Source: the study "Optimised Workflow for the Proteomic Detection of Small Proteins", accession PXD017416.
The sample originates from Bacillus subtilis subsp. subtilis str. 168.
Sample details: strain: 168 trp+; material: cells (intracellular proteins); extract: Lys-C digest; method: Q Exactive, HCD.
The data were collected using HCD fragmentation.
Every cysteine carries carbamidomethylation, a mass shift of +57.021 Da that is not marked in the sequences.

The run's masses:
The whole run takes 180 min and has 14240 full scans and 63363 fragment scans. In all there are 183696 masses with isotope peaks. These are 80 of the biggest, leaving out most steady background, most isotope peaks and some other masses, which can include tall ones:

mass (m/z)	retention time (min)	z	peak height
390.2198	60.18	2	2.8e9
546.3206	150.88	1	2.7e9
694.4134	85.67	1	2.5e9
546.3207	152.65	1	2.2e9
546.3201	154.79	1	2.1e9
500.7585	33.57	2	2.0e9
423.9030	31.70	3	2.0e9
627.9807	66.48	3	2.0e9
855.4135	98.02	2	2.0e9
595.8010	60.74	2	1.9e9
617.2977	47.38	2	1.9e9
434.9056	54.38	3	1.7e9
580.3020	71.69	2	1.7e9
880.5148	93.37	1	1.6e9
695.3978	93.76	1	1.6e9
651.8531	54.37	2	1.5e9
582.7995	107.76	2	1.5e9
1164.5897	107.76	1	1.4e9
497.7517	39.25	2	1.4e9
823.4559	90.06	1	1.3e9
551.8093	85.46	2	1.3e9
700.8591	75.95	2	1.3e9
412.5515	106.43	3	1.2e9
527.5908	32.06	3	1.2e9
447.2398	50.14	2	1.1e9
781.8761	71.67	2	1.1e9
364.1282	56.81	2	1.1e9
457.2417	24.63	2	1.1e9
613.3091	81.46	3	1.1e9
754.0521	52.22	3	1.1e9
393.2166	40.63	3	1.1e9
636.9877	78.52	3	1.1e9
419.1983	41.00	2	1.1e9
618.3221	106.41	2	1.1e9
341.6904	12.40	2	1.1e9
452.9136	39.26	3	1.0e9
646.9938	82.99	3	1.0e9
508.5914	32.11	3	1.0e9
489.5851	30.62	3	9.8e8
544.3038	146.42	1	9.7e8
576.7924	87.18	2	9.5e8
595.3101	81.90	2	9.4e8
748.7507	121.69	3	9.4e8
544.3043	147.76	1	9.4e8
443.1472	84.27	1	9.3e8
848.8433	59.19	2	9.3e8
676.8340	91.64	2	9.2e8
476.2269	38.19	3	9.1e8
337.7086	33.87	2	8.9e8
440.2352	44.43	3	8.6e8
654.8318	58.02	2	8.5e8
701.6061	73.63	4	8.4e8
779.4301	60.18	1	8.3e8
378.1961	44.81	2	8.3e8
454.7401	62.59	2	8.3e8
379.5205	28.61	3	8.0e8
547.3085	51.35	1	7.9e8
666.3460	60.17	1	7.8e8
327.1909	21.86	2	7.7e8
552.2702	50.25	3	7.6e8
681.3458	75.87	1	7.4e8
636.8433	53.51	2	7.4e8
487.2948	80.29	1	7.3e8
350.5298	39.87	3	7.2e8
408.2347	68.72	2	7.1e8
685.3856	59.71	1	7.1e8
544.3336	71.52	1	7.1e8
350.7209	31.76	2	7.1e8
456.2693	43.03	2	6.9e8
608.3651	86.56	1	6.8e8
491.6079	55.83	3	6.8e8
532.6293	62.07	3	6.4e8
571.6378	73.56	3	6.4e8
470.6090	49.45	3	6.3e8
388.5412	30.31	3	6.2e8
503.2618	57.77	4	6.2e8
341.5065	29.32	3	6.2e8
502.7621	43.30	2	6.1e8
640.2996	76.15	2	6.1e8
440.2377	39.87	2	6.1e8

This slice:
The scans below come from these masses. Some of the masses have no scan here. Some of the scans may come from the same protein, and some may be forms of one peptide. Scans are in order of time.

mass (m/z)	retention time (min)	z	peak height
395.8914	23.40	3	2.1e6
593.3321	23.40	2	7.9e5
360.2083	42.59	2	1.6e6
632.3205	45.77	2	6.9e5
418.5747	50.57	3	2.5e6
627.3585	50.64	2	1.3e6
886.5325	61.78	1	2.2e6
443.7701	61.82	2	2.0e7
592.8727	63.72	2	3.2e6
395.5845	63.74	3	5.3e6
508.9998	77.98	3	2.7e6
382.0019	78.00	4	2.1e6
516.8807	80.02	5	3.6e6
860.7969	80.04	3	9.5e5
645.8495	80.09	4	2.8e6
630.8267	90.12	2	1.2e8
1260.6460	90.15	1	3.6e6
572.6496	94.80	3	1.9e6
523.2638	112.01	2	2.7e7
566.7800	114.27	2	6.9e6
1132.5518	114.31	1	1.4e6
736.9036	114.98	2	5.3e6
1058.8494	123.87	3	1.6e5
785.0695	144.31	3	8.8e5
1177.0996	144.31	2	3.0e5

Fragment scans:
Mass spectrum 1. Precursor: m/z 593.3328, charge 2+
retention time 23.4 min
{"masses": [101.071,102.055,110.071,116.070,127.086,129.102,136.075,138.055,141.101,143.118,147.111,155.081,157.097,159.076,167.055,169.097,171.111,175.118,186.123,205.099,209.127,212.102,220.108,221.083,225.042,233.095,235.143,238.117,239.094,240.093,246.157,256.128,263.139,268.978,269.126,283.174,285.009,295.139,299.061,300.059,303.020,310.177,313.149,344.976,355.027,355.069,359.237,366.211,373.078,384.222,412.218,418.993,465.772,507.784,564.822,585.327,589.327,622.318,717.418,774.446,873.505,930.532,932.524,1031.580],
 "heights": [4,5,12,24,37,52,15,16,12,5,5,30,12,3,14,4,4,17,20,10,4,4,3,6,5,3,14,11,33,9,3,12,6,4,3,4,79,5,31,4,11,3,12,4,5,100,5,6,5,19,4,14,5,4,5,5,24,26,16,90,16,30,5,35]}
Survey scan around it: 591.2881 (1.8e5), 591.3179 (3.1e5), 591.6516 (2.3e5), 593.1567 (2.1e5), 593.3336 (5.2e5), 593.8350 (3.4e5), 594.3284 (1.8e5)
Best match: GPTGVGKTEIAR
Match probability: 99%
Assigned peaks:
m/z 102.06: E immonium
m/z 127.09: a2
m/z 155.08: b2
m/z 175.12: y1
m/z 238.12: b3-18
m/z 246.16: y2
m/z 256.13: b3
m/z 295.14: b4-18
m/z 313.15: b4
m/z 359.24: y3
m/z 384.22: a5
m/z 412.22: b5
m/z 465.77: y9(2+)
m/z 507.78: y10-17(2+)
m/z 564.82: y11(2+)
m/z 589.33: y5
m/z 717.42: y6
m/z 774.45: y7
m/z 873.51: y8
m/z 930.53: y9
m/z 1031.58: y10

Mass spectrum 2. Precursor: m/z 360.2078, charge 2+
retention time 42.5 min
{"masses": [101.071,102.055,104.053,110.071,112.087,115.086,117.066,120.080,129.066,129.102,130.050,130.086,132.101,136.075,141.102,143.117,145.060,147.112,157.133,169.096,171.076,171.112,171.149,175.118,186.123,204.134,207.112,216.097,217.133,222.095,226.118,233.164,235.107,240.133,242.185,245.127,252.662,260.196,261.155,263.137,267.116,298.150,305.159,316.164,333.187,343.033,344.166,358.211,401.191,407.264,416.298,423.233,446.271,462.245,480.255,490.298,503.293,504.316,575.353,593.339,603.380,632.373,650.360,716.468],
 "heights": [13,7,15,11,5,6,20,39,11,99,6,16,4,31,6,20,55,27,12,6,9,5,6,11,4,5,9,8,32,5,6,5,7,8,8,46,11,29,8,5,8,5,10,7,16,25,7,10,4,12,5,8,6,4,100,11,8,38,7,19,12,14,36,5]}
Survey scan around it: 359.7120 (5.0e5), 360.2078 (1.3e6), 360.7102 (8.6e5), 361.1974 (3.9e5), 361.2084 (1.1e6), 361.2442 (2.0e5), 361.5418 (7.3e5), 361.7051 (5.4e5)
Best match: SGAPFIK
Match probability: 99%
Assigned peaks:
m/z 117.07: a2
m/z 120.08: F immonium
m/z 129.10: y1-18
m/z 130.09: y1-17
m/z 145.06: b2
m/z 147.11: y1
m/z 216.10: b3
m/z 226.12: internal GAP
m/z 242.19: y2-18
m/z 252.66: y4(2+)
m/z 260.20: y2
m/z 316.16: internal APF
m/z 358.21: internal PFI
m/z 407.26: y3
m/z 504.32: y4
m/z 575.35: y5
m/z 632.37: y6

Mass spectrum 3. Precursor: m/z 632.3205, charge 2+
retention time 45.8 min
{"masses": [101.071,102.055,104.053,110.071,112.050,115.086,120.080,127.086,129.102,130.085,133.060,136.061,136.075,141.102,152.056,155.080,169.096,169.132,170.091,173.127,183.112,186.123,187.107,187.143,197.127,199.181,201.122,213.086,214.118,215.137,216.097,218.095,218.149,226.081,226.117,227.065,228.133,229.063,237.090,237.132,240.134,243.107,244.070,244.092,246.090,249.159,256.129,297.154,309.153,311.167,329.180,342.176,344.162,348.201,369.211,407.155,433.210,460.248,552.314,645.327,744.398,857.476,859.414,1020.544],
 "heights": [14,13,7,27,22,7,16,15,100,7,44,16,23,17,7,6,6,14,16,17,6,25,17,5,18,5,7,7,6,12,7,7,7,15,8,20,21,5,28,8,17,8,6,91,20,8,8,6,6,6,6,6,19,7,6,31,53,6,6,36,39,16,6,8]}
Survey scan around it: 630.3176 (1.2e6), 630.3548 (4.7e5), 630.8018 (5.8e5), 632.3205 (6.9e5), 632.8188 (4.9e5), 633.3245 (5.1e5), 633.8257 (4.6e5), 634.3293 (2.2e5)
Best match: DQYIVGQQNAK
Match probability: 99%
Assigned peaks:
m/z 101.07: Q immonium
m/z 129.10: y1-18
m/z 130.09: y1-17
m/z 136.08: Y immonium
m/z 201.12: y2-17
m/z 216.10: a2
m/z 218.15: y2
m/z 226.08: b2-18
m/z 227.07: b2-17
m/z 244.09: b2
m/z 407.16: b3
m/z 460.25: y4
m/z 645.33: y6
m/z 744.40: y7
m/z 857.48: y8
m/z 1020.54: y9

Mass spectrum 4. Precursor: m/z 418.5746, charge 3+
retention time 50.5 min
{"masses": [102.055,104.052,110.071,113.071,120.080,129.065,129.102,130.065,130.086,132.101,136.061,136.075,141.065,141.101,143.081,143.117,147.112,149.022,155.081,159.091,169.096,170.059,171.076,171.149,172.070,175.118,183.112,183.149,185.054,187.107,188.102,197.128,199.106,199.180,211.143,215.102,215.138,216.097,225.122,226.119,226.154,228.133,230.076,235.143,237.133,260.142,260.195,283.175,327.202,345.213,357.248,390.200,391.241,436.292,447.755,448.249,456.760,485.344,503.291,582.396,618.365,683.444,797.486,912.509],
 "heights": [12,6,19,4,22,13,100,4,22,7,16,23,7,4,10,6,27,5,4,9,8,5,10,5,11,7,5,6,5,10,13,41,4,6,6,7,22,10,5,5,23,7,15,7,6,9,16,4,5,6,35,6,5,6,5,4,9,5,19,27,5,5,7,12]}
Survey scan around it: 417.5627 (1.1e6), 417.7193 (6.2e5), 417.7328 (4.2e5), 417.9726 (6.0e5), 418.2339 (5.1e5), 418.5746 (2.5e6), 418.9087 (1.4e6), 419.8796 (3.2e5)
Best match: ELVDNTPKPLK
Match probability: 99%
Assigned peaks:
m/z 102.06: a1
m/z 129.10: y1-18
m/z 130.09: y1-17
m/z 147.11: y1
m/z 215.14: a2
m/z 225.12: b2-18
m/z 260.20: y2
m/z 327.20: internal TPK
m/z 357.25: y3
m/z 436.29: internal PKPL
m/z 447.76: y8-18(2+)
m/z 448.25: y8-17(2+)
m/z 456.76: y8(2+)
m/z 485.34: y4
m/z 582.40: y5
m/z 683.44: y6
m/z 797.49: y7
m/z 912.51: y8

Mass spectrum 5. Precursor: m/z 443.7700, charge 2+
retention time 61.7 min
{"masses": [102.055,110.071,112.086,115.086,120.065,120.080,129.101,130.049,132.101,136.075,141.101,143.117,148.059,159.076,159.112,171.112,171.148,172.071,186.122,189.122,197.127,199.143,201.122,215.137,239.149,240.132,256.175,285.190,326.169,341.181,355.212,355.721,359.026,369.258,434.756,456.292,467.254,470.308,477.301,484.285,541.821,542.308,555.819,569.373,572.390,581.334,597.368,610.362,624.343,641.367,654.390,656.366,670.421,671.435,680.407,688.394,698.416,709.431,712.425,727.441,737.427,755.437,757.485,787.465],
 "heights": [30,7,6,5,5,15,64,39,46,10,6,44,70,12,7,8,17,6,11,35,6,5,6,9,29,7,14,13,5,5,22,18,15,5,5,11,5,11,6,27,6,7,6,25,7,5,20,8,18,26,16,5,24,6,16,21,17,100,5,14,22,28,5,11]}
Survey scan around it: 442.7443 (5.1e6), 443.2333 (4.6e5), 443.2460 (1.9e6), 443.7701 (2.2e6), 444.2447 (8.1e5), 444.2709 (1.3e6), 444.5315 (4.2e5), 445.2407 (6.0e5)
Best match: VVREITGL
Match probability: 99%
Assigned peaks:
m/z 102.06: E immonium
m/z 112.09: R-17 immonium
m/z 132.10: y1
m/z 171.11: y2-18
m/z 171.15: a2
m/z 189.12: y2
m/z 199.14: b2
m/z 456.29: a4
m/z 467.25: b4-17
m/z 484.29: b4
m/z 569.37: a5
m/z 597.37: b5
m/z 670.42: a6
m/z 680.41: b6-18
m/z 688.39: y6
m/z 698.42: b6
m/z 727.44: a7
m/z 737.43: b7-18
m/z 755.44: b7
m/z 787.47: y7

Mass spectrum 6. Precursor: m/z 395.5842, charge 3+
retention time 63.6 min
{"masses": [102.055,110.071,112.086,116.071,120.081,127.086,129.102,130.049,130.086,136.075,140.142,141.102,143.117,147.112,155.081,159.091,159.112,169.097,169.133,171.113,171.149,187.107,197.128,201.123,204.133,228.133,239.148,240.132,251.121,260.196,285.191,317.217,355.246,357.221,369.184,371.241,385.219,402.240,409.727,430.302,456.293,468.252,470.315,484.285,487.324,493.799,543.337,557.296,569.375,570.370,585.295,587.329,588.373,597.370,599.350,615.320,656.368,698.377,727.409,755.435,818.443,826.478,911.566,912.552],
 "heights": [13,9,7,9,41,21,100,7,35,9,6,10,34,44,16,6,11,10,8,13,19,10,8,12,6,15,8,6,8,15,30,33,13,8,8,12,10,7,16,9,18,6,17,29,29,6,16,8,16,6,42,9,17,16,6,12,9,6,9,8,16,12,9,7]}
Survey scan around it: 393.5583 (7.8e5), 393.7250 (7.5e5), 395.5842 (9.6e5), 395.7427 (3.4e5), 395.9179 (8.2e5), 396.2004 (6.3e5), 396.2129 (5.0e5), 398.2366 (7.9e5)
Compared with scan 5, this peptide measures about 298.21 Da heavier. Recurring here: that scan's b4, b5 and b7. Moved by the same mass: that scan's y1 to 430.30 (y4 here), y2 to 487.32 (y5 here).
Best match: VVREITGLGLK
Match probability: 99%
Assigned peaks:
m/z 102.06: E immonium
m/z 112.09: R-17 immonium
m/z 129.10: y1-18
m/z 130.09: y1-17
m/z 147.11: y1
m/z 159.11: y3(2+)
m/z 171.15: a2
m/z 228.13: internal GLG
m/z 260.20: y2
m/z 317.22: y3
m/z 355.25: b3
m/z 385.22: internal VRE
m/z 430.30: y4
m/z 456.29: a4
m/z 484.29: b4
m/z 487.32: y5
m/z 493.80: y9(2+)
m/z 543.34: y10(2+)
m/z 569.38: a5
m/z 570.37: y6-18
m/z 588.37: y6
m/z 597.37: b5
m/z 755.44: b7

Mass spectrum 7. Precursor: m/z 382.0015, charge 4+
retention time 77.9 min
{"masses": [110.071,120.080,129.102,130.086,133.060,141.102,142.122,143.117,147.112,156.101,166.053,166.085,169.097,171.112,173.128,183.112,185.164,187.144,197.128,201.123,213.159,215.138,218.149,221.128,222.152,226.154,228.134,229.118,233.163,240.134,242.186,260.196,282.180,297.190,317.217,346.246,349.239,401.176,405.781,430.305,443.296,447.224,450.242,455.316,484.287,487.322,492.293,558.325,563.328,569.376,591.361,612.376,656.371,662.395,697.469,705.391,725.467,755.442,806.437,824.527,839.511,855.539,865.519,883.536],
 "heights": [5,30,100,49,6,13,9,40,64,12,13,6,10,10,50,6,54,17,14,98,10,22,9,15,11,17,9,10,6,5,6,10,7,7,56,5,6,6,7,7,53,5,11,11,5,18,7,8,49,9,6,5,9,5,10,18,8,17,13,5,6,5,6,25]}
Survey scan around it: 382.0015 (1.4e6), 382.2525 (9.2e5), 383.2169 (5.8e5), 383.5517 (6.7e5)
Compared with scan 6, this peptide measures about 340.25 Da heavier. Recurring here: that scan's y1, y2, y3, y4 and y5. Shifted by that mass: scan 6's b4 to 824.53 (b7 here).
Best match: VIKVVREITGLGLK
Match probability: 98%
Assigned peaks:
m/z 129.10: y1-18
m/z 130.09: y1-17
m/z 147.11: y1
m/z 185.16: a2
m/z 213.16: b2
m/z 228.13: internal GLG
m/z 242.19: y2-18
m/z 260.20: y2
m/z 317.22: y3
m/z 430.31: y4
m/z 484.29: internal VVRE
m/z 487.32: y5
m/z 824.53: b7

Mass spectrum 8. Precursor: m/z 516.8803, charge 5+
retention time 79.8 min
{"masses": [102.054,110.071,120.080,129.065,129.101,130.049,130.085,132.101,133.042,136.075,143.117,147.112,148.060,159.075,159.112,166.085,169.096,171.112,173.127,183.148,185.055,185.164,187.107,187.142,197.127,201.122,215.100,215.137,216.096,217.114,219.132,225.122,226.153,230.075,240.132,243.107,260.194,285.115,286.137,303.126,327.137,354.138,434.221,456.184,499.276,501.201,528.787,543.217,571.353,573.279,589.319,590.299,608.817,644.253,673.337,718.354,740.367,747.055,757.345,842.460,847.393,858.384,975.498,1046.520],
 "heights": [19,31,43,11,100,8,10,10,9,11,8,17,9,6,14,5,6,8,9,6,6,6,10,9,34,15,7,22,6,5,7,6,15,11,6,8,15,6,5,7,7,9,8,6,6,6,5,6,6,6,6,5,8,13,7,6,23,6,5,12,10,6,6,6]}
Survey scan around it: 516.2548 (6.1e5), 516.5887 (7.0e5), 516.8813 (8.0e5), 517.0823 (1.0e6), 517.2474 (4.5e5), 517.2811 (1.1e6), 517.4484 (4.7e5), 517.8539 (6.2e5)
Best match: ELVDNTPKPLKEGIAKEEAEELK
Match probability: 99%
Assigned peaks:
m/z 102.05: a1
m/z 129.10: y1-18
m/z 130.09: y1-17
m/z 147.11: y1
m/z 215.14: a2
m/z 225.12: b2-18
m/z 260.19: y2
m/z 589.32: y5
m/z 608.82: y11(2+)
m/z 673.34: y12(2+)
m/z 718.35: y6
m/z 747.06: y20(3+)
m/z 842.46: y15(2+)
m/z 847.39: y7
m/z 975.50: y8
m/z 1046.52: y9

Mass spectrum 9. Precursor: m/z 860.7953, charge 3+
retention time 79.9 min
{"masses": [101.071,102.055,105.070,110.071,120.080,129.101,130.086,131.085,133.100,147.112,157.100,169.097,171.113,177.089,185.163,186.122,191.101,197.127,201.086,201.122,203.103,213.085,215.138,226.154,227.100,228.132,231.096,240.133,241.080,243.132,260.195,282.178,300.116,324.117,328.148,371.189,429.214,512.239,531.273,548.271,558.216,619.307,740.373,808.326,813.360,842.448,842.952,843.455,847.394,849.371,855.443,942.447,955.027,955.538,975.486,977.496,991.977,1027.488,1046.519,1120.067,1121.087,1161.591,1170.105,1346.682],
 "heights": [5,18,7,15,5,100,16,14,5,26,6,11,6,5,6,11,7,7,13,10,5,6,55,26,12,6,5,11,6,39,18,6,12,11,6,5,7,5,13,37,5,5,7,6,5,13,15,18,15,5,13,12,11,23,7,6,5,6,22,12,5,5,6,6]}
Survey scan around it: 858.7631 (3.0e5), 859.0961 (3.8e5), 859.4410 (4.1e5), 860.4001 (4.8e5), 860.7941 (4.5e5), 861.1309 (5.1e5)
The same neutral mass as scan 8, in a different charge state and at about the same time. Recurring here: scan 8's y1, y2, y7, y8, y9 and y15(2+).
Best match: ELVDNTPKPLKEGIAKEEAEELK
Match probability: 90%
Assigned peaks:
m/z 102.06: a1
m/z 129.10: y1-18
m/z 130.09: y1-17
m/z 147.11: y1
m/z 215.14: a2
m/z 243.13: b2
m/z 260.20: y2
m/z 371.19: internal EGIA
m/z 842.45: y15(2+)
m/z 842.95: y15(2+) 13C
m/z 843.46: y15(2+) 13C2
m/z 847.39: y7
m/z 955.03: y17(2+)
m/z 975.49: y8
m/z 977.50: b9-17
m/z 1046.52: y9
m/z 1120.07: y20(2+)

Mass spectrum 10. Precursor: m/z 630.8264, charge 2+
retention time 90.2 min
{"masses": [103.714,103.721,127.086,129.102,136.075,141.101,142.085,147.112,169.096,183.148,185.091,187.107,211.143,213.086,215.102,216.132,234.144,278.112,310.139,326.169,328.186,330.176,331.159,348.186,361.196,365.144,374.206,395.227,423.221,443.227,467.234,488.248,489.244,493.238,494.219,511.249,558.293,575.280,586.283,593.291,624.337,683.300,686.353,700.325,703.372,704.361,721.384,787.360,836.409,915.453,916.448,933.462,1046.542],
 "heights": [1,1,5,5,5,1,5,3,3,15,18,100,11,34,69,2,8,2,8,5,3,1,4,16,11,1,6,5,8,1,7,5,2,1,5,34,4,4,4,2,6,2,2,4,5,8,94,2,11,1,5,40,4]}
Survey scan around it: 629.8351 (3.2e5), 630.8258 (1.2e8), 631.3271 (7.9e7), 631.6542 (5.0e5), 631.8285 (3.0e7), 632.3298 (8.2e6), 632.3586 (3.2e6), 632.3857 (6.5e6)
Best match: DVLPDPIYNSK
Match probability: 99%
Assigned peaks:
m/z 129.10: y1-18
m/z 136.08: Y immonium
m/z 147.11: y1
m/z 183.15: internal LP-28
m/z 185.09: internal PD-28
m/z 187.11: a2
m/z 211.14: internal LP
m/z 213.09: internal PD
m/z 215.10: b2
m/z 216.13: y2-18
m/z 234.14: y2
m/z 278.11: internal YN
m/z 310.14: internal PDP
m/z 326.17: internal LPD
m/z 328.19: b3
m/z 330.18: y3-18
m/z 331.16: y3-17
m/z 348.19: y3
m/z 361.20: y6(2+)
m/z 365.14: internal YNS
m/z 374.21: internal PIY
m/z 423.22: internal LPDP
m/z 467.23: y8(2+)
m/z 488.25: internal PIYN
m/z 493.24: y4-18
m/z 494.22: y4-17
m/z 511.25: y4
m/z 575.28: internal PIYNS
m/z 586.28: internal PDPIY
m/z 624.34: y5
m/z 700.33: internal PDPIYN
m/z 703.37: y6-18
m/z 704.36: y6-17
m/z 721.38: y6
m/z 836.41: y7
m/z 915.45: y8-18
m/z 933.46: y8
m/z 1046.54: y9

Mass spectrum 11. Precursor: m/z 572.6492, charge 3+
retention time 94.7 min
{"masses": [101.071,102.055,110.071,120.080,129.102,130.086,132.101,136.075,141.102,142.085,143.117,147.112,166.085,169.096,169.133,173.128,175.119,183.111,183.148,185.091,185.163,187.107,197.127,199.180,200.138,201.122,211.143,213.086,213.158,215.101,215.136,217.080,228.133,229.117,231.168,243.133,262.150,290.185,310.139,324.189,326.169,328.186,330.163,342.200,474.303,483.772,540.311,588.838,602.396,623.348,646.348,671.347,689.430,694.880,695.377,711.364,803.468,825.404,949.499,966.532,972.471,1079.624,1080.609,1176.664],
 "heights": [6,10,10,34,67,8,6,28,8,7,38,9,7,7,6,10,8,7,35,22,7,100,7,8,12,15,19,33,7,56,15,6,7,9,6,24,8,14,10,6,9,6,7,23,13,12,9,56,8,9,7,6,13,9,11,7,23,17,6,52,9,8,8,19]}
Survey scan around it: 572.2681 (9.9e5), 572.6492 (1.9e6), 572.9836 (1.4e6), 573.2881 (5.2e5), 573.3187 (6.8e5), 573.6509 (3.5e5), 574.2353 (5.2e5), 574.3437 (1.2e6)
Against scan 10, this peptide measures about 455.29 Da heavier. Shared peaks include that scan's b2 and b3. Shifted by that mass: that scan's y1 to 602.40 (y5 here), y2 to 689.43 (y6 here), y3 to 803.47 (y7 here), y4 to 966.53 (y8 here), y5 to 1079.62 (y9 here).
Best match: DVLPDPIYNSKLVSR
Match probability: 99%
Assigned peaks:
m/z 136.08: Y immonium
m/z 175.12: y1
m/z 183.15: internal LP-28
m/z 185.09: internal PD-28
m/z 185.16: internal VL-28
m/z 187.11: a2
m/z 211.14: internal LP
m/z 213.09: internal PD
m/z 213.16: internal VL
m/z 215.10: b2
m/z 262.15: y2
m/z 310.14: internal PDP
m/z 326.17: internal LPD
m/z 328.19: b3
m/z 474.30: y4
m/z 483.77: y8(2+)
m/z 540.31: y9(2+)
m/z 588.84: y10(2+)
m/z 602.40: y5
m/z 646.35: y11(2+)
m/z 689.43: y6
m/z 694.88: y12(2+)
m/z 695.38: y12(2+) 13C
m/z 803.47: y7
m/z 949.50: y8-17
m/z 966.53: y8
m/z 1079.62: y9
m/z 1176.66: y10

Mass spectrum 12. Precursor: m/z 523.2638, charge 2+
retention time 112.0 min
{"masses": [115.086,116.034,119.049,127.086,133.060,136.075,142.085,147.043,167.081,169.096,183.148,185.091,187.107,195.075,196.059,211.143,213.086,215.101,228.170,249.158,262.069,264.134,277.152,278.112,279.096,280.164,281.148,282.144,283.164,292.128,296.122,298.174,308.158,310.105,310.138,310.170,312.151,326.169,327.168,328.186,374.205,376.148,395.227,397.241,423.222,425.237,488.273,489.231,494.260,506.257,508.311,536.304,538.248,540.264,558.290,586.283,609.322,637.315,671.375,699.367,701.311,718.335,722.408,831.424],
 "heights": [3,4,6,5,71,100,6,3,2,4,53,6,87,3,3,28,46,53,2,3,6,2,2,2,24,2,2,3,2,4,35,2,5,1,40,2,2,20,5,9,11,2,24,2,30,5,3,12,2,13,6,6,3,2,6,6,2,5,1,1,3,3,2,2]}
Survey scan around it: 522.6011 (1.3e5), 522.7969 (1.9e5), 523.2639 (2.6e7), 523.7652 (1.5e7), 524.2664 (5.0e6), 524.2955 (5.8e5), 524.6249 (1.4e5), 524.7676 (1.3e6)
Against scan 10, this peptide measures about 215.13 Da lighter. The peaks in common include that scan's b2 and b3. Moved by the same mass: that scan's y3 to 133.06 (y1 here), y4 to 296.12 (y2 here), y6 to 506.26 (y4 here), y8 to 718.34 (y6 here), y9 to 831.42 (y7 here).
Best match: DVLPDPIYN
Match probability: 99%
Assigned peaks:
m/z 116.03: y1-17
m/z 133.06: y1
m/z 136.08: Y immonium
m/z 183.15: internal LP-28
m/z 185.09: internal PD-28
m/z 187.11: a2
m/z 211.14: internal LP
m/z 213.09: internal PD
m/z 215.10: b2
m/z 249.16: internal IY-28
m/z 277.15: internal IY
m/z 278.11: y2-18
m/z 279.10: y2-17
m/z 296.12: y2
m/z 310.14: internal PDP
m/z 326.17: internal LPD
m/z 328.19: b3
m/z 374.21: internal PIY
m/z 397.24: a4
m/z 423.22: internal LPDP
m/z 425.24: b4
m/z 489.23: y4-17
m/z 506.26: y4
m/z 540.26: b5
m/z 586.28: internal PDPIY
m/z 609.32: a6
m/z 637.32: b6
m/z 701.31: y6-17
m/z 718.34: y6
m/z 831.42: y7

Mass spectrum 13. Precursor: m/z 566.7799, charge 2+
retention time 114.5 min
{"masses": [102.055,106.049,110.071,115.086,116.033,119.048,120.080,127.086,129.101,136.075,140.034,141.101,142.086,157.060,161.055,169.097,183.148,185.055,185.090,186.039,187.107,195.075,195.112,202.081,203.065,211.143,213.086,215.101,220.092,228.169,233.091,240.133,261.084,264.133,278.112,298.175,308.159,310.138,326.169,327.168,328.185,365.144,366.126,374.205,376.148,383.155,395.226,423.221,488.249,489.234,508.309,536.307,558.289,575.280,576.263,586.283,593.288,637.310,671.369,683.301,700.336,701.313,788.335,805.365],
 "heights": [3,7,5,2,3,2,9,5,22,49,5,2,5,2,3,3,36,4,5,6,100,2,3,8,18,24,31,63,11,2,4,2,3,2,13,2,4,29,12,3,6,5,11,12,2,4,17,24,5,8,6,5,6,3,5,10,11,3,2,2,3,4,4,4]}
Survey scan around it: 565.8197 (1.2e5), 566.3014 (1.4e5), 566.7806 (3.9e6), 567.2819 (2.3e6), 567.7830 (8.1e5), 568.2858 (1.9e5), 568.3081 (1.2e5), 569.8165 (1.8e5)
Compared with scan 12, this peptide measures about 87.03 Da heavier. Shared peaks include scan 12's b2, b3 and b6. Moved by the same mass: that scan's y1 to 220.09 (y2 here), y2 to 383.16 (y3 here), y4 to 593.29 (y5 here), y6 to 805.37 (y7 here).
Best match: DVLPDPIYNS
Match probability: 99%
Assigned peaks:
m/z 106.05: y1
m/z 136.08: Y immonium
m/z 183.15: internal LP-28
m/z 185.09: internal PD-28
m/z 187.11: a2
m/z 202.08: y2-18
m/z 203.07: y2-17
m/z 211.14: internal LP
m/z 213.09: internal PD
m/z 215.10: b2
m/z 220.09: y2
m/z 278.11: internal YN
m/z 310.14: internal PDP
m/z 326.17: internal LPD
m/z 328.19: b3
m/z 365.14: y3-18
m/z 366.13: y3-17
m/z 374.21: internal PIY
m/z 383.16: y3
m/z 423.22: internal LPDP
m/z 488.25: internal PIYN
m/z 489.23: internal DPIY
m/z 575.28: y5-18
m/z 576.26: y5-17
m/z 586.28: internal PDPIY
m/z 593.29: y5
m/z 637.31: b6
m/z 788.34: y7-17
m/z 805.37: y7

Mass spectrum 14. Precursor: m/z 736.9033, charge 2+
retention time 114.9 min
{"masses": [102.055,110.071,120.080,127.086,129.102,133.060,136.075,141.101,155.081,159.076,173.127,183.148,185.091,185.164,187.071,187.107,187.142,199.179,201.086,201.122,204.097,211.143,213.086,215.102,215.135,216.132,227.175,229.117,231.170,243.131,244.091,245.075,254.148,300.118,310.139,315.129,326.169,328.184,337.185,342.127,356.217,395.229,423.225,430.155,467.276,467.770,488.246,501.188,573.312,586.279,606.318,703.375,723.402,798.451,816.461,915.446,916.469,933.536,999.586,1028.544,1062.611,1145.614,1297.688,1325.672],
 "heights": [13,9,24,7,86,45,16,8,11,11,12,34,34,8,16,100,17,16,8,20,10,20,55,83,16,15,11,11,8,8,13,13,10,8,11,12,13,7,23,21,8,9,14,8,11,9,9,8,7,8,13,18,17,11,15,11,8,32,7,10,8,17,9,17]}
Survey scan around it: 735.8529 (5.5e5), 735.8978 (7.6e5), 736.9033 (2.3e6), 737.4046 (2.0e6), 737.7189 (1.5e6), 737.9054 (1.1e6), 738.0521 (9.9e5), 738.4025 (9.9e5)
Relative to scan 10, the neutral mass is about 212.15 Da heavier. Recurring here: scan 10's b2 and b3. Shifted by that mass, divided by the ion's charge: scan 10's y4 to 723.40 (y6 here), y6 to 933.54 (y8 here), y6(2+) to 467.28 (y8(2+) here), y8 to 1145.61 (y10 here), y8(2+) to 573.31 (y10(2+) here).
Best match: DVLPDPIYNSKLV
Match probability: 65%
Assigned peaks:
m/z 136.08: Y immonium
m/z 187.11: a2
m/z 215.10: b2
m/z 231.17: y2
m/z 310.14: internal PDP
m/z 326.17: internal LPD
m/z 328.18: b3
m/z 423.23: internal LPDP
m/z 467.28: y8(2+)
m/z 488.25: internal PIYN
m/z 573.31: y10(2+)
m/z 703.38: internal PIYNSK
m/z 723.40: y6
m/z 933.54: y8
m/z 1145.61: y10

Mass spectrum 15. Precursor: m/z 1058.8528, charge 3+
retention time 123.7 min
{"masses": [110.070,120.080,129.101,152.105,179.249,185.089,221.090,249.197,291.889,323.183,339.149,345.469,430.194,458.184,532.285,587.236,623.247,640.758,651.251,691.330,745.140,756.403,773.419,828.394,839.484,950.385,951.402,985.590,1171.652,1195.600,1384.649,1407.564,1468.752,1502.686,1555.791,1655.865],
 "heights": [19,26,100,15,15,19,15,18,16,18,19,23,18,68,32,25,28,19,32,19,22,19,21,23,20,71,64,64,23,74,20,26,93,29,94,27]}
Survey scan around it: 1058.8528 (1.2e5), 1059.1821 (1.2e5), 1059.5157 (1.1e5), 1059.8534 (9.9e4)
Best match: M(ox)M(ox)GEGIAVEPSSGEIVSPAEGEVIQIFHTK
Match probability: 90%
Assigned peaks:
m/z 110.07: H immonium
m/z 120.08: F immonium
m/z 129.10: y1-18
m/z 185.09: internal PS
m/z 323.18: y5(2+)
m/z 458.18: internal PSSGE
m/z 532.29: y4
m/z 623.25: a6
m/z 651.25: b6
m/z 756.40: y6-17
m/z 773.42: y6
m/z 950.39: b9
m/z 985.59: y8
m/z 1171.65: y10
m/z 1407.56: b14
m/z 1468.75: y13
m/z 1555.79: y14

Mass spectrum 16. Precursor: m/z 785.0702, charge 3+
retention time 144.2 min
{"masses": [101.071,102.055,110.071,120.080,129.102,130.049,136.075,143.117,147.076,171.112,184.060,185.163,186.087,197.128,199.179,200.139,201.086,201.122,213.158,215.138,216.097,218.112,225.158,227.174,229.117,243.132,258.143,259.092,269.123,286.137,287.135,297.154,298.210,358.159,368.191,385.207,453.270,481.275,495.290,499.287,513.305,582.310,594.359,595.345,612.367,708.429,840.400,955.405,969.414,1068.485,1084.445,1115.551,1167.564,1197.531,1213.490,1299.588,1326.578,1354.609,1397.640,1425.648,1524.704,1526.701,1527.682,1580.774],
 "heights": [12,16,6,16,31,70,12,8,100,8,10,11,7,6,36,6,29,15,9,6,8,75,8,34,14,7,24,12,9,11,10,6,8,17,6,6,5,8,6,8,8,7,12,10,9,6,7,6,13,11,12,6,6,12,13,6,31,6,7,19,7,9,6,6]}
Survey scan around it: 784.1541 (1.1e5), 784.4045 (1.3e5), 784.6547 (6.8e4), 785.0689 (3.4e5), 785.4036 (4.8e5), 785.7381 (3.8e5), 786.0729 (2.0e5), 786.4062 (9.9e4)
Best match: LLANTVIEDYRYEVEEVVAQ
Match probability: 90%
Assigned peaks:
m/z 101.07: Q immonium
m/z 102.06: E immonium
m/z 130.05: y1-17
m/z 136.08: Y immonium
m/z 143.12: internal VA-28
m/z 147.08: y1
m/z 171.11: internal VA
m/z 185.16: internal VI-28
m/z 186.09: internal AN
m/z 199.18: a2
m/z 201.09: y2-17
m/z 201.12: internal TV
m/z 213.16: internal VI
m/z 215.14: internal IE-28
m/z 216.10: internal NT
m/z 218.11: y2
m/z 227.17: b2
m/z 229.12: internal EV
m/z 243.13: internal IE
m/z 259.09: internal EE
m/z 269.12: internal ANT-18
m/z 287.14: internal ANT
m/z 298.21: b3
m/z 358.16: internal IED
m/z 495.29: b5-18
m/z 513.31: b5
m/z 594.36: b6-18
m/z 595.35: b6-17
m/z 612.37: b6
m/z 708.43: b7-17
m/z 1115.55: b10-17
m/z 1580.77: b13

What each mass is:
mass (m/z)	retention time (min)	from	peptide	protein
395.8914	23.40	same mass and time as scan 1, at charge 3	GPTGVGKTEIAR	clpY (or a close relative)
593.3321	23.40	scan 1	GPTGVGKTEIAR	clpY (or a close relative)
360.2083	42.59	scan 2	SGAPFIK	clpY
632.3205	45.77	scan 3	DQYIVGQQNAK	clpY
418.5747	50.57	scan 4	ELVDNTPKPLK	rplL
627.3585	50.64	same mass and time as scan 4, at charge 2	ELVDNTPKPLK	rplL
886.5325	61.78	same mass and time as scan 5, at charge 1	VVREITGL	rplL
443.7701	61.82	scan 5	VVREITGL	rplL
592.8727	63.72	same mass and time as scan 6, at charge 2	VVREITGLGLK	rplL
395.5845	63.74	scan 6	VVREITGLGLK	rplL
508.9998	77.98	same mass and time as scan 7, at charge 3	VIKVVREITGLGLK	rplL
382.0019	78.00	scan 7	VIKVVREITGLGLK	rplL
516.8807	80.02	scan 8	ELVDNTPKPLKEGIAKEEAEELK	rplL
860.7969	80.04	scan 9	ELVDNTPKPLKEGIAKEEAEELK	rplL
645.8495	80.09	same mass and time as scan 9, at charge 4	ELVDNTPKPLKEGIAKEEAEELK	rplL
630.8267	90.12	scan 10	DVLPDPIYNSK	rpsG
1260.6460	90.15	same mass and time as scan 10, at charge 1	DVLPDPIYNSK	rpsG
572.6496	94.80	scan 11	DVLPDPIYNSKLVSR	rpsG
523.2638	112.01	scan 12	DVLPDPIYN	rpsG
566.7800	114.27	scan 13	DVLPDPIYNS	rpsG
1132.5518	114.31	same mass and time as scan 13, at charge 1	DVLPDPIYNS	rpsG
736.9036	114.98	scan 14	DVLPDPIYNSKLV (uncertain)	rpsG, if the peptide is right
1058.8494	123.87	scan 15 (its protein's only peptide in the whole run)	M(ox)M(ox)GEGIAVEPSSGEIVSPAEGEVIQIFHTK	ptsA (rests on one peptide)
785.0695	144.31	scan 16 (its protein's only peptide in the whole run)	LLANTVIEDYRYEVEEVVAQ	purS (rests on one peptide)
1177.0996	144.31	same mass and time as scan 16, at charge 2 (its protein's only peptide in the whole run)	LLANTVIEDYRYEVEEVVAQ	purS (rests on one peptide)

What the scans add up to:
- Scans 1, 2 and 3: 3 peptides of ATP-dependent protease ATPase subunit ClpY (clpY, P39778). These scans cover residues 16-26, 59-70 and 76-82 of its 467 residues. 1 of the peptides could also come from a close relative.
- Scans 4, 5, 6, 7, 8 and 9: 5 peptides of Large ribosomal subunit protein bL12 (rplL, P02394). These scans cover residues 71-84 and 88-110 of its 123 residues.
- Scans 10, 11, 12 and 13: 4 peptides of Small ribosomal subunit protein uS7 (rpsG, P21469). These scans cover residues 11-25 of its 156 residues. Scan 14 may belong here too.